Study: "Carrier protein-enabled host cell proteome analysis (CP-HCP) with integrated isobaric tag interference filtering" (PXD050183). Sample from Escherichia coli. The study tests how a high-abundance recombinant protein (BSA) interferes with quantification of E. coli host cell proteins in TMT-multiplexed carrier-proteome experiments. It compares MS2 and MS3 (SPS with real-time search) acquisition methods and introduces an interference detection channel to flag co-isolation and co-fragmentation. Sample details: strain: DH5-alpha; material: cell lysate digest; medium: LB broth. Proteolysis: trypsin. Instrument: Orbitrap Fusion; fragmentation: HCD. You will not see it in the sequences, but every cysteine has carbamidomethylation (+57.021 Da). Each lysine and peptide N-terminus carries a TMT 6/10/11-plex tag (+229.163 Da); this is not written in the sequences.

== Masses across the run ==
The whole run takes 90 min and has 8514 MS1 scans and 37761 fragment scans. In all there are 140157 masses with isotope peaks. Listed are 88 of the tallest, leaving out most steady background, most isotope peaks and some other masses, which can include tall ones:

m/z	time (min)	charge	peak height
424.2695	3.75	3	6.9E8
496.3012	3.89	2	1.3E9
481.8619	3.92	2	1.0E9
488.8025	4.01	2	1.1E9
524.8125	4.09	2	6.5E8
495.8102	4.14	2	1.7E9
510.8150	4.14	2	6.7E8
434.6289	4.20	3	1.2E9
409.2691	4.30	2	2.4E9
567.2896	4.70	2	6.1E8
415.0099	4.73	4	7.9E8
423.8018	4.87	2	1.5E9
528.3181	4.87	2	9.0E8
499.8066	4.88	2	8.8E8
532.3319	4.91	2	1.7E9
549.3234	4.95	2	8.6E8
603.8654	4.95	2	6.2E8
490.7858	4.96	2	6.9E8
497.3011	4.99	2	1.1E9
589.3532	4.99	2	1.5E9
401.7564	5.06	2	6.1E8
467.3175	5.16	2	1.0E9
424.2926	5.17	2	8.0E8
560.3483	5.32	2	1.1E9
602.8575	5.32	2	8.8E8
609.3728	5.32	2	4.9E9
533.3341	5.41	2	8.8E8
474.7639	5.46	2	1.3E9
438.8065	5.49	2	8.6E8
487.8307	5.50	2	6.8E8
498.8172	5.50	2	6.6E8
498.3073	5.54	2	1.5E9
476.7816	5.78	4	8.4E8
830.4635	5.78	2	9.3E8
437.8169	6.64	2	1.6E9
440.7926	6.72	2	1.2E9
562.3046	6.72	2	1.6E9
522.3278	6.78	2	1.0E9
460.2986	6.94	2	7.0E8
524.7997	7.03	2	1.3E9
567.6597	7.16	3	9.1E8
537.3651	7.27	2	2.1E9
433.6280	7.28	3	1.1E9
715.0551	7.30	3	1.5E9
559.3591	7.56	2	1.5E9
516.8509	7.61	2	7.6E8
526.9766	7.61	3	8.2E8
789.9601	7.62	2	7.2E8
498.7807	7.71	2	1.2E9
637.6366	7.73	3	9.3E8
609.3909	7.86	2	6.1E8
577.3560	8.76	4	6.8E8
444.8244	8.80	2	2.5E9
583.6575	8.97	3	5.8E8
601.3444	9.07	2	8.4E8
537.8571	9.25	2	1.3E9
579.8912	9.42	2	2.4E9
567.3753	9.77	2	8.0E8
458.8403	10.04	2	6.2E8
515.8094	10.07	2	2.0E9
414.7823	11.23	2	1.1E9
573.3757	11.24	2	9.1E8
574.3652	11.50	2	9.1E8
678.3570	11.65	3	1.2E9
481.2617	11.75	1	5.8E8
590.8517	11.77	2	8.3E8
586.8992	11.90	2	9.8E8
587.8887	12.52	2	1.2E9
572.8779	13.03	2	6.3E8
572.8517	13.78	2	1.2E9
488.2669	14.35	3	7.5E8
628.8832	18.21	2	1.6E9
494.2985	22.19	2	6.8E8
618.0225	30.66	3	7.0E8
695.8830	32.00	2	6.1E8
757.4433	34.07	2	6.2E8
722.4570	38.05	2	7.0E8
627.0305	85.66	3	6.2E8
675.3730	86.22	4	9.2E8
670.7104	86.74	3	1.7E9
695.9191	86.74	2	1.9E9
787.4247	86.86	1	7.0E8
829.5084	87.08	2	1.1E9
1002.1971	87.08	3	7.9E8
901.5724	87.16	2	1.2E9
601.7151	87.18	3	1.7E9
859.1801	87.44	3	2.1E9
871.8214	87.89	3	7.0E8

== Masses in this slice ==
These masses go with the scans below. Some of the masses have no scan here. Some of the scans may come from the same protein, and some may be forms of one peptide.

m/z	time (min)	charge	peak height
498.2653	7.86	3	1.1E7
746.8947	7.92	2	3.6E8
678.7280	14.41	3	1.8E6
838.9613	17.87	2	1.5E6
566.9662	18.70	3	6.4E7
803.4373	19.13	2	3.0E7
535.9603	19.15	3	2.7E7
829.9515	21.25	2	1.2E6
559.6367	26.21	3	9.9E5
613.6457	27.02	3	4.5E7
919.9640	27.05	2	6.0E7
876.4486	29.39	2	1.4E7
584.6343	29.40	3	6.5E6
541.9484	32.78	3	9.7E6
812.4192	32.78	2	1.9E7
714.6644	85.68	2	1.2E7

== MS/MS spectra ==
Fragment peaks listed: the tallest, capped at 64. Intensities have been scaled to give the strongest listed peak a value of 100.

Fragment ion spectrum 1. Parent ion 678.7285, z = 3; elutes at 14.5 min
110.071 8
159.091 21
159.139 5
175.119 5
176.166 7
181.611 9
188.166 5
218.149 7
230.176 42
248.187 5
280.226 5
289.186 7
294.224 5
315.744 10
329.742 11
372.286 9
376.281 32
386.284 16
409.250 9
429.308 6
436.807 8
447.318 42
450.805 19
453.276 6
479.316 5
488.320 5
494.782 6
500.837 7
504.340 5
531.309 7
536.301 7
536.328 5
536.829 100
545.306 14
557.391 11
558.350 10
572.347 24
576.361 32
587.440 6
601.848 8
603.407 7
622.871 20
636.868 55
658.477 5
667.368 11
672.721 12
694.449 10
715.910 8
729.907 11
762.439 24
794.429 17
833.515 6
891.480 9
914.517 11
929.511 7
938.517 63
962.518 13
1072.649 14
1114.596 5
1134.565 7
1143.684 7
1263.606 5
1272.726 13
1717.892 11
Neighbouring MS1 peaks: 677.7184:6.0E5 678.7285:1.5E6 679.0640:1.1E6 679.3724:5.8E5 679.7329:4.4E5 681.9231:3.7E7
Shortlist:
1) KALEGDAEWEAK (very high, 99%)
From: Elongation factor Tu (tufA, P0A6N3)
Ions assigned:
  159.091 W immonium
  294.224 b1++
  329.742 b2++
  376.281 y1
  386.284 b3++
  429.308 y2-H2O
  447.318 y2
  450.805 b4++
  479.316 b5++
  536.829 b6++
  558.350 y3-H2O
  572.347 b7++
  576.361 y3
  587.440 b1
  636.868 b8++
  658.477 b2
  672.721 precursor-H2O+++
  729.907 b9++
  762.439 y4
  794.429 b10++
  891.480 y5
  962.518 y6
  1072.649 b6
  1134.565 y8
  1143.684 b7
  1263.606 y9
  1272.726 b8

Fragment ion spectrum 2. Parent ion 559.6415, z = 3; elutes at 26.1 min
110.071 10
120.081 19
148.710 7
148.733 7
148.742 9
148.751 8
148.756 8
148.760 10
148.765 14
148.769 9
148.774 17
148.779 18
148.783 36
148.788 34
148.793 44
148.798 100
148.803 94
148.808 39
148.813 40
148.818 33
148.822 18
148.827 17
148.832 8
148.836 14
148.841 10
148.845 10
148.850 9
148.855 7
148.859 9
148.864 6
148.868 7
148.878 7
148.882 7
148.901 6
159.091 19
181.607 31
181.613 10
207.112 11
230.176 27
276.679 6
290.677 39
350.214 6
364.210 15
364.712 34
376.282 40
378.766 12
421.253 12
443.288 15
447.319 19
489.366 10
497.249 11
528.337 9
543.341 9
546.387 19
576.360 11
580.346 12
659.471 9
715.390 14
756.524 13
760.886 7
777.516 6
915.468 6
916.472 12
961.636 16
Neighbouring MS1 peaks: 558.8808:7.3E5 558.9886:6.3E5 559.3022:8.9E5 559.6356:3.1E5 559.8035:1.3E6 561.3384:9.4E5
Relative to scan 1, this peptide measures about 357.26 Da lighter. The peaks in common include scan 1's y1, y2 and y3. Moved by the same mass: that scan's b6 to 715.390 (b5 here), b8 to 915.468 (b7 here).
Shortlist:
1) ALEGDAEWEAK (high, 90%)
From: Elongation factor Tu (tufA, P0A6N3)
Ions assigned:
  159.091 W immonium
  376.282 y1
  447.319 y2
  543.341 b3
  576.360 y3
  715.390 b5
  915.468 b7

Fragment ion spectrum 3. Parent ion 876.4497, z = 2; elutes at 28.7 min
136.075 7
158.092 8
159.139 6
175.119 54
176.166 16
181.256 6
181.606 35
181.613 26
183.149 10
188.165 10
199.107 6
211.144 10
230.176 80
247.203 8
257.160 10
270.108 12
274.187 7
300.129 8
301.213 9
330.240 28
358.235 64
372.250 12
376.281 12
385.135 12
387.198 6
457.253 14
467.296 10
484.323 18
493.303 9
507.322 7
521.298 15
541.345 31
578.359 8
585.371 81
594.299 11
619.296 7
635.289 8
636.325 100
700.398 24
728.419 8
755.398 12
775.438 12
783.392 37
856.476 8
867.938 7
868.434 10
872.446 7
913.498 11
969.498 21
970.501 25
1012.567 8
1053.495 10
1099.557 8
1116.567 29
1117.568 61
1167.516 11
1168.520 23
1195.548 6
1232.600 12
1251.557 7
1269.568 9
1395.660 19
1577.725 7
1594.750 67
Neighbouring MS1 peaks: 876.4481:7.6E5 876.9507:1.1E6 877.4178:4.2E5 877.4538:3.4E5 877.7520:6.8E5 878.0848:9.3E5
Shortlist:
1) QYDFPGDDTPIVR (very high, 99%)
From: Elongation factor Tu (tufA, P0A6N3)
Ions assigned:
  136.075 Y immonium
  158.092 y1-NH3
  175.119 y1
  183.149 internal-PI-CO
  199.107 internal-TP
  211.144 internal-PI
  257.160 y2-NH3
  270.108 internal-PGD
  274.187 y2
  385.135 internal-PGDD
  467.296 y4-NH3
  484.323 y4
  585.371 y5
  619.296 b3-NH3
  636.325 b3
  700.398 y6
  783.392 b4
  872.446 y8
  969.498 y9
  970.501 y9 13C
  1116.567 y10
  1167.516 b8

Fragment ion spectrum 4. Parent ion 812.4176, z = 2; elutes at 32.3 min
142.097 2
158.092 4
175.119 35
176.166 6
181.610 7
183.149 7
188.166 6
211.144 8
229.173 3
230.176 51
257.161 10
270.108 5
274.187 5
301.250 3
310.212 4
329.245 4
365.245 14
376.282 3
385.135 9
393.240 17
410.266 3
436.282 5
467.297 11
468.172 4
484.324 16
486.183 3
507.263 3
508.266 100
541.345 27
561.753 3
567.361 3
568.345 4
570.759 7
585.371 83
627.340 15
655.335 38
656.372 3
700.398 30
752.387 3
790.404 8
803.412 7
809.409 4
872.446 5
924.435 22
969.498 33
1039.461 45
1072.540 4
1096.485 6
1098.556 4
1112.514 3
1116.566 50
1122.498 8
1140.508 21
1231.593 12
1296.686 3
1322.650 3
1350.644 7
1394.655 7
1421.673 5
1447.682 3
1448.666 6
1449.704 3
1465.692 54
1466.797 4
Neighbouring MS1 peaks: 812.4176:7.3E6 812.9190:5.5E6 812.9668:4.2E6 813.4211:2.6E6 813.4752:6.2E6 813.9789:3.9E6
Compared with scan 3, this peptide measures about 128.06 Da lighter. Recurring here: that scan's y1, y2, y4, y5, y6, y8, y9 and y10. Shifted by that mass: that scan's b3 to 508.266 (b2 here), b4 to 655.335 (b3 here), b8 to 1039.461 (b7 here).
Shortlist:
1) YDFPGDDTPIVR (very high, 99%)
From: Elongation factor Tu (tufA, P0A6N3)
Ions assigned:
  158.092 y1-NH3
  175.119 y1
  183.149 internal-PI-CO
  211.144 internal-PI
  257.161 y2-NH3
  270.108 internal-PGD
  274.187 y2
  310.212 internal-PIV
  365.245 a1
  385.135 internal-PGDD
  393.240 b1
  467.297 y4-NH3
  484.324 y4
  486.183 internal-PGDDT
  508.266 b2
  567.361 y5-H2O
  568.345 y5-NH3
  585.371 y5
  627.340 a3
  655.335 b3
  700.398 y6
  752.387 b4
  803.412 precursor-H2O++
  809.409 b5
  872.446 y8
  924.435 b6
  969.498 y9
  1039.461 b7
  1098.556 y10-H2O
  1112.514 a8
  1116.566 y10
  1122.498 b8-H2O
  1140.508 b8
  1231.593 y11
  1322.650 a10
  1350.644 b10
  1449.704 b11

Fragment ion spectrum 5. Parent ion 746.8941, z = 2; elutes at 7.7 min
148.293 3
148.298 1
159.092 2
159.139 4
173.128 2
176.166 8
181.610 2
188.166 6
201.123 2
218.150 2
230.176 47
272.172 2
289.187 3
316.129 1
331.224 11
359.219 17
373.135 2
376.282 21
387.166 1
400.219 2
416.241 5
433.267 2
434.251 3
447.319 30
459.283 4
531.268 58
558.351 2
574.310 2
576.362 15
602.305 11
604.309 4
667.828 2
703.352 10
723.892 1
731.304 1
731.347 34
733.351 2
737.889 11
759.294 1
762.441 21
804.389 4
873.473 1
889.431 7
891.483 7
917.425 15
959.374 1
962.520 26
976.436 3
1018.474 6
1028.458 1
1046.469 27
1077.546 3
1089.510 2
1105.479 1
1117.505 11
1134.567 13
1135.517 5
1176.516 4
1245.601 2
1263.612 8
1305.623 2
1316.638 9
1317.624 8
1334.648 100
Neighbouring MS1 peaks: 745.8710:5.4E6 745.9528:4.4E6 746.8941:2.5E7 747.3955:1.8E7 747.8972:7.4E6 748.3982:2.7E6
Relative to scan 2, this peptide measures about 184.13 Da lighter. Shared peaks include that scan's y1, y2 and y3. Moved by the same mass: that scan's b3 to 359.219 (b1 here), b5 to 531.268 (b3 here), b7 to 731.347 (b5 here).
Shortlist:
1) EGDAEWEAK (very high, 99%)
From: Elongation factor Tu (tufA, P0A6N3)
Ions assigned:
  159.092 W immonium
  316.129 internal-EW
  331.224 a1
  359.219 b1
  373.135 internal-GDAE
  376.282 y1
  387.166 internal-AEW
  416.241 b2
  447.319 y2
  531.268 b3
  558.351 y3-H2O
  574.310 a4
  576.362 y3
  602.305 b4
  703.352 a5
  731.347 b5
  737.889 precursor-H2O++
  762.441 y4
  873.473 y5-H2O
  889.431 a6
  891.483 y5
  917.425 b6
  962.520 y6
  1018.474 a7
  1028.458 b7-H2O
  1046.469 b7
  1077.546 y7
  1089.510 a8
  1117.505 b8
  1134.567 y8

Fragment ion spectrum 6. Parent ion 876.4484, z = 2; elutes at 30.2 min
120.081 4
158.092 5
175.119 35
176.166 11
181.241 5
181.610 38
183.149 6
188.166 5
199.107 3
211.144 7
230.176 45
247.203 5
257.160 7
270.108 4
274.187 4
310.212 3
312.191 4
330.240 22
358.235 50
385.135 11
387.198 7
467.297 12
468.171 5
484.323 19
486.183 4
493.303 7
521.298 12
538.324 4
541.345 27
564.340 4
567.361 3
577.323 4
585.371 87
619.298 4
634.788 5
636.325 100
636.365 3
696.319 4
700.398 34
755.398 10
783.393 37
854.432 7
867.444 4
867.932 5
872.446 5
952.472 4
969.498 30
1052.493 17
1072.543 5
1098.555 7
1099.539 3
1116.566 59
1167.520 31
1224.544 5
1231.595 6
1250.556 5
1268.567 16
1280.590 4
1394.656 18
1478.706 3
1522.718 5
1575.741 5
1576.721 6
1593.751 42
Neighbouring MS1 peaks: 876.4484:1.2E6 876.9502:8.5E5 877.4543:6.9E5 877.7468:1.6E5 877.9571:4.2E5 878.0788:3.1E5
Same precursor as scan 3, but 2 min later. Shared peaks include that scan's y1, y2, y4, y5, y6, y8, y9 and y10.
Shortlist:
1) QYDFPGDDTPIVR (very high, 99%)
From: Elongation factor Tu (tufA, P0A6N3)
Ions assigned:
  120.081 F immonium
  158.092 y1-NH3
  175.119 y1
  183.149 internal-PI-CO
  199.107 internal-TP
  211.144 internal-PI
  257.160 y2-NH3
  270.108 internal-PGD
  274.187 y2
  310.212 internal-PIV
  312.191 internal-TPI
  385.135 internal-PGDD
  467.297 y4-NH3
  484.323 y4
  486.183 internal-PGDDT
  493.303 a2
  521.298 b2
  567.361 y5-H2O
  585.371 y5
  619.298 b3-NH3
  636.325 b3
  700.398 y6
  755.398 a4
  783.393 b4
  854.432 y8-H2O
  867.444 precursor-H2O++
  867.932 precursor-NH3++
  872.446 y8
  952.472 y9-NH3
  969.498 y9
  1052.493 b7
  1098.555 y10-H2O
  1099.539 y10-NH3
  1116.566 y10
  1167.520 b8
  1231.595 y11
  1250.556 b9-H2O
  1268.567 b9
  1394.656 y12
  1478.706 b11

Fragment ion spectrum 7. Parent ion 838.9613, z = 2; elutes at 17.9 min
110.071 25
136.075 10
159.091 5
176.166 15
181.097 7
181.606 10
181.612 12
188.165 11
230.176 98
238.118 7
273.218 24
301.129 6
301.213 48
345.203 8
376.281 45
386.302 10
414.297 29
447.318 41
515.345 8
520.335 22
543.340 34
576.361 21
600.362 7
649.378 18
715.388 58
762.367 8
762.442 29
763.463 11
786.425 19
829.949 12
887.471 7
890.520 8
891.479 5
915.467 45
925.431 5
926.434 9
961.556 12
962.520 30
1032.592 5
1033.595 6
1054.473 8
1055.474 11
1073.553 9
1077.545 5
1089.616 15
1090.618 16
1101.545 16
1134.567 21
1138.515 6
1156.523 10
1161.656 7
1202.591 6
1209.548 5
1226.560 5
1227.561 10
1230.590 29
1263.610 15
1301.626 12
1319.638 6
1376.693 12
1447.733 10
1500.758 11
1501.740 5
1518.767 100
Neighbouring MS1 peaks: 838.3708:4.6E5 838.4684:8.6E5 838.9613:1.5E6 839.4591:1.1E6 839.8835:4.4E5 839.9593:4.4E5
The same neutral mass as scan 2, in a different charge state, but 8 min earlier. Shared peaks include scan 2's b3, b5, b7, y1, y2 and y3.
Shortlist:
1) ALEGDAEWEAK (very high, 99%)
From: Elongation factor Tu (tufA, P0A6N3)
Ions assigned:
  159.091 W immonium
  273.218 a1
  301.213 b1
  376.281 y1
  386.302 a2
  414.297 b2
  447.318 y2
  515.345 a3
  543.340 b3
  576.361 y3
  600.362 b4
  715.388 b5
  762.442 y4
  786.425 b6
  829.949 precursor-H2O++
  887.471 a7
  891.479 y5
  915.467 b7
  962.520 y6
  1073.553 a8
  1077.545 y7
  1101.545 b8
  1134.567 y8
  1202.591 a9
  1230.590 b9
  1263.610 y9
  1301.626 b10
  1376.693 y10

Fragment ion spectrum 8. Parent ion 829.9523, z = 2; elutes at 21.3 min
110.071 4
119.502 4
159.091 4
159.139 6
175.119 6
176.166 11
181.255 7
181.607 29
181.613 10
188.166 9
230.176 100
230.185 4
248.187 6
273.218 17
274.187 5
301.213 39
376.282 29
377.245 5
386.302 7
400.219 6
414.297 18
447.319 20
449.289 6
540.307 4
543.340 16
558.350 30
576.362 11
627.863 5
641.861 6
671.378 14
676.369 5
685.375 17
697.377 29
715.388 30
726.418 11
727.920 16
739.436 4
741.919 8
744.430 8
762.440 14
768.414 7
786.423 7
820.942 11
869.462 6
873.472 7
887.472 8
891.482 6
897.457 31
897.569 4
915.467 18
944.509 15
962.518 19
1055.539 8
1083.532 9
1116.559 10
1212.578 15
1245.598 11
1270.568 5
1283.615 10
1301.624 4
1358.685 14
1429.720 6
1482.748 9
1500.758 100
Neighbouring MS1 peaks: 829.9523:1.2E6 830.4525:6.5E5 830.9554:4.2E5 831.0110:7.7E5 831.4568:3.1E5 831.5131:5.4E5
Relative to scan 2, this peptide measures about 18.01 Da lighter. Recurring here: scan 2's b3, y1, y2 and y3. Shifted by that mass: that scan's b5 to 697.377, b7 to 897.457.
Shortlist:
1) ALEGD[-18.0106]AEWEAK (moderate, 65%)
2) ALEGDAE[-18.0106]WEAK (very low, 20%)
Localization is not certain.
From: Elongation factor Tu (tufA, P0A6N3)
Ions assigned, assuming the first:
  159.091 W immonium
  273.218 a1
  301.213 b1
  376.282 y1
  386.302 a2
  414.297 b2
  447.319 y2
  543.340 b3
  558.350 y3-H2O
  576.362 y3
  697.377 b5
  744.430 y4-H2O
  762.440 y4
  768.414 b6
  820.942 precursor-H2O++
  869.462 a7
  873.472 y5-H2O
  891.482 y5
  897.457 b7
  944.509 y6-H2O
  962.518 y6
  1055.539 a8
  1083.532 b8
  1116.559 y8
  1212.578 b9
  1245.598 y9
  1283.615 b10
  1358.685 y10

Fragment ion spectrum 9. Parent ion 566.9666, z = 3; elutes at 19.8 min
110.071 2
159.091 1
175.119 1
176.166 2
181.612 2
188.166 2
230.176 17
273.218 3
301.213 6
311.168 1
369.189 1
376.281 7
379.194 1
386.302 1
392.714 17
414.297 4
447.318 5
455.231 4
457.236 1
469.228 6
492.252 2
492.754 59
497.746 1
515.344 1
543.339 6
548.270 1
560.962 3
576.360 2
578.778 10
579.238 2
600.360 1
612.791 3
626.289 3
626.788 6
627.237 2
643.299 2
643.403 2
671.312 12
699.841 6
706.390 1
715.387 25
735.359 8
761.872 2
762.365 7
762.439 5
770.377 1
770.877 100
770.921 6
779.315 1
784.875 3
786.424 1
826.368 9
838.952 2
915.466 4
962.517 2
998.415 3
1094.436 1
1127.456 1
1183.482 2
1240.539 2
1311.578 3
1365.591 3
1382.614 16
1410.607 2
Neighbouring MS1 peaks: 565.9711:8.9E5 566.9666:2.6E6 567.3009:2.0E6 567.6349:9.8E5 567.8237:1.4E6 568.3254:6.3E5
Compared with scan 7, this peptide measures about 21.97 Da heavier. Recurring here: that scan's b3, b4, b5, b6, y1, y2, y3 and y4.
Shortlist:
1) ALEGDAEWEAK with a sodium ion in place of a proton (+21.982 Da); the site is not settled (high, 90%)
From: Elongation factor Tu (tufA, P0A6N3)
Ions assigned:
  159.091 W immonium
  273.218 a1
  301.213 b1
  376.281 y1
  386.302 a2
  414.297 b2
  447.318 y2
  457.236 y5++
  492.754 y6++
  515.344 a3
  543.339 b3
  560.962 precursor-H2O+++
  576.360 y3
  578.778 y8++
  600.360 b4
  643.299 y9++
  699.841 y10++
  715.387 b5
  762.439 y4
  786.424 b6

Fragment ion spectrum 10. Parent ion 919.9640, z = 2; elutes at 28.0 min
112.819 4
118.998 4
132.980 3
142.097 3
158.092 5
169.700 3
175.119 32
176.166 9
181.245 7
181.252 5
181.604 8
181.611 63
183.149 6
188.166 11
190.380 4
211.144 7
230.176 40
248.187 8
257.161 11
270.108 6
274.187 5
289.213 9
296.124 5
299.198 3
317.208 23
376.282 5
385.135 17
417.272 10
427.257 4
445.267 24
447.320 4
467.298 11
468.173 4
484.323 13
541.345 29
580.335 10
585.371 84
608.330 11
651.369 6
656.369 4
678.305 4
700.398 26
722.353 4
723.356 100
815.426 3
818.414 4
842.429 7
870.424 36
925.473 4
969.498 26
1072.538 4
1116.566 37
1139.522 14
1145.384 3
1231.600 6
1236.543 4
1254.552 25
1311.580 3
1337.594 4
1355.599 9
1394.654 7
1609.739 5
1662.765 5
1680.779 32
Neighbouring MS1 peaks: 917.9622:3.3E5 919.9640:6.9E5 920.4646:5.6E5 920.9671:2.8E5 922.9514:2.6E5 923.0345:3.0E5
Relative to scan 3, the neutral mass is about 87.03 Da heavier. The peaks in common include that scan's y1, y2, y4, y5, y6, y9 and y10. Moved by the same mass: scan 3's b3 to 723.356 (b4 here), b4 to 870.424 (b5 here), b8 to 1254.552 (b9 here).
Shortlist:
1) SQYDFPGDDTPIVR (very high, 99%)
From: Elongation factor Tu (tufA, P0A6N3)
Ions assigned:
  158.092 y1-NH3
  175.119 y1
  183.149 internal-PI-CO
  211.144 internal-PI
  257.161 y2-NH3
  270.108 internal-PGD
  274.187 y2
  317.208 b1
  385.135 internal-PGDD
  417.272 a2
  427.257 b2-H2O
  445.267 b2
  467.298 y4-NH3
  484.323 y4
  580.335 a3
  585.371 y5
  608.330 b3
  700.398 y6
  723.356 b4
  815.426 y7
  842.429 a5
  870.424 b5
  969.498 y9
  1116.566 y10
  1139.522 b8
  1231.600 y11
  1236.543 b9-H2O
  1254.552 b9
  1337.594 b10-H2O
  1355.599 b10
  1394.654 y12

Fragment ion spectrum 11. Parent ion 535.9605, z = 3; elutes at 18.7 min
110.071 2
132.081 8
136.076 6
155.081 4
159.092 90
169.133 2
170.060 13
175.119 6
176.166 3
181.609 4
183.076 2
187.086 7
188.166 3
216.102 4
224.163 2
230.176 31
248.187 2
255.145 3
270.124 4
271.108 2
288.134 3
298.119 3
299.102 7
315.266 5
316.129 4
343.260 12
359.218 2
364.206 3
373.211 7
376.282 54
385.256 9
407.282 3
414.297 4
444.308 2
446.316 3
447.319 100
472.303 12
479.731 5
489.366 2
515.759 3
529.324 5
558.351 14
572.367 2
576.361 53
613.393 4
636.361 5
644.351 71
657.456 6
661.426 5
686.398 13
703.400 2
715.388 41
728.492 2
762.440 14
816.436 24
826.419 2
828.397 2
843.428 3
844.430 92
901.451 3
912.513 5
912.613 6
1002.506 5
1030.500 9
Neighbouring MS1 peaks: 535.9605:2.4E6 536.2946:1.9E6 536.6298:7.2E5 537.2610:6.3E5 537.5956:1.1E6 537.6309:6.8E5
Against scan 2, this peptide measures about 71.04 Da lighter. Shared peaks include scan 2's y1, y2 and y3. Shifted by that mass: that scan's b3 to 472.303 (b2 here), b5 to 644.351 (b4 here), b7 to 844.430 (b6 here).
Shortlist:
1) LEGDAEWEAK (very high, 99%)
From: Elongation factor Tu (tufA, P0A6N3)
Ions assigned:
  159.092 W immonium
  224.163 y2++
  315.266 a1
  343.260 b1
  373.211 y4-NH3++
  376.282 y1
  444.308 a2
  447.319 y2
  472.303 b2
  529.324 b3
  558.351 y3-H2O
  576.361 y3
  644.351 b4
  715.388 b5
  762.440 y4
  816.436 a6
  826.419 b6-H2O
  844.430 b6
  1030.500 b7

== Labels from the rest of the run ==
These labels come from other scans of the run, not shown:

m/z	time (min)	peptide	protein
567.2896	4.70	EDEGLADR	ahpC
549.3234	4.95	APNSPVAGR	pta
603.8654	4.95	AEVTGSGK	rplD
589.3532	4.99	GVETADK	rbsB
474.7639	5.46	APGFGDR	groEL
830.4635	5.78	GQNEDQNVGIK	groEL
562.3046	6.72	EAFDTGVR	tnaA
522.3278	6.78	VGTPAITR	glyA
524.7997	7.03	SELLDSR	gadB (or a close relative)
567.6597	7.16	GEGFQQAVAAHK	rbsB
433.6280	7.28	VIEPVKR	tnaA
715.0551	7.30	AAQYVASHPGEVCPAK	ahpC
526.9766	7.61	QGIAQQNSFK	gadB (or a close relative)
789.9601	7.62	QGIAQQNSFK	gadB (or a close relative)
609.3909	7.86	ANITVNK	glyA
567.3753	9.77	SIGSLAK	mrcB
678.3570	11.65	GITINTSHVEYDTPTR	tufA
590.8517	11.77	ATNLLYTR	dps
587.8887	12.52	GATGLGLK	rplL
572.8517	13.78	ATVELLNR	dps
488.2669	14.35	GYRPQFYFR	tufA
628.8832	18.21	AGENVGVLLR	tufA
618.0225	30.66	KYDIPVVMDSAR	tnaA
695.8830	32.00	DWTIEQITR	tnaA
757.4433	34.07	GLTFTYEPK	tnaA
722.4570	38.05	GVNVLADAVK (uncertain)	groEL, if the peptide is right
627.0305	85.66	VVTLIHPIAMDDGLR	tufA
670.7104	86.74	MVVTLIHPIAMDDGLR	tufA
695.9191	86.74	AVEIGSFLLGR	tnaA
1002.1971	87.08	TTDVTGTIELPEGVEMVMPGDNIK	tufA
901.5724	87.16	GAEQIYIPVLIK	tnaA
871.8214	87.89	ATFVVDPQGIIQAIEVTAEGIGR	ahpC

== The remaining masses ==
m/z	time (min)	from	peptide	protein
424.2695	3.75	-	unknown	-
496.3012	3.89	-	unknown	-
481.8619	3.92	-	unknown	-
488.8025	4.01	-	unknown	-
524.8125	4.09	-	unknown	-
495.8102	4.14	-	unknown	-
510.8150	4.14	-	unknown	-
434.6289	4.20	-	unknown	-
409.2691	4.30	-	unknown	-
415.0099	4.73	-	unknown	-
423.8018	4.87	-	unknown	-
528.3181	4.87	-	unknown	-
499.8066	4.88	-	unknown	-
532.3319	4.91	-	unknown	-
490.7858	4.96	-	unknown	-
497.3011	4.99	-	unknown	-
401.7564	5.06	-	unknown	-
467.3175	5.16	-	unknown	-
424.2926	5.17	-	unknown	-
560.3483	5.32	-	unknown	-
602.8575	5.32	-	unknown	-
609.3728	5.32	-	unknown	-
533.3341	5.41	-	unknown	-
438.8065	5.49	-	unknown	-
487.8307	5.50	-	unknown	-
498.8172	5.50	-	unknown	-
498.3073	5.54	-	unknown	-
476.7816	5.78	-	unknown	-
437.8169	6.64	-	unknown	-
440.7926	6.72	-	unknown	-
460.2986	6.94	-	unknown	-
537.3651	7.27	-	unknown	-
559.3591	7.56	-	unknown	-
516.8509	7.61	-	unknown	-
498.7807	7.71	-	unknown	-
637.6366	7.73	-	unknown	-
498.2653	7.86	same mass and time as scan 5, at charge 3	EGDAEWEAK	tufA
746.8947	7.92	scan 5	EGDAEWEAK	tufA
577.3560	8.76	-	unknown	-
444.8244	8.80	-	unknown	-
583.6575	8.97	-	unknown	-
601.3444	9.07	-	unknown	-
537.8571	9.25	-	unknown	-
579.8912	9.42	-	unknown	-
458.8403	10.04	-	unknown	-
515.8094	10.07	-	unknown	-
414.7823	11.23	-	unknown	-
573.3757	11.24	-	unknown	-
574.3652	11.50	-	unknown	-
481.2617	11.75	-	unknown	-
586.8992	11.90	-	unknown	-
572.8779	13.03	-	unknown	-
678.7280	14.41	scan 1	KALEGDAEWEAK	tufA
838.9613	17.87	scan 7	ALEGDAEWEAK	tufA
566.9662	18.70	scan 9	ALEGDAEWEAK with a sodium ion in place of a proton (+21.982 Da); the site is not settled	tufA
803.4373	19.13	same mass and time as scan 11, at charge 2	LEGDAEWEAK	tufA
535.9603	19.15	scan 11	LEGDAEWEAK	tufA
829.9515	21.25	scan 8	ALEGD[-18.0106]AEWEAK (site uncertain)	tufA
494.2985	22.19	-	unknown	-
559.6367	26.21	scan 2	ALEGDAEWEAK	tufA
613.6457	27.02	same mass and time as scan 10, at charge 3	SQYDFPGDDTPIVR	tufA
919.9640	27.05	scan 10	SQYDFPGDDTPIVR	tufA
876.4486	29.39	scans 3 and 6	QYDFPGDDTPIVR	tufA
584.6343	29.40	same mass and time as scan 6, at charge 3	QYDFPGDDTPIVR	tufA
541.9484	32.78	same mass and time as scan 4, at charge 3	YDFPGDDTPIVR	tufA
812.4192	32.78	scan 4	YDFPGDDTPIVR	tufA
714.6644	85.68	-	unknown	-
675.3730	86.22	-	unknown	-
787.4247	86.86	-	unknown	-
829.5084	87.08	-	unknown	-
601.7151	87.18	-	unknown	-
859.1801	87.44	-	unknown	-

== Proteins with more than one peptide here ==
- Scans 1, 2, 3, 4, 5, 6, 7, 8, 9, 10 and 11: 7 peptides of Elongation factor Tu (tufA, P0A6N3). These scans cover residues 159-172 and 177-188 of its 394 residues.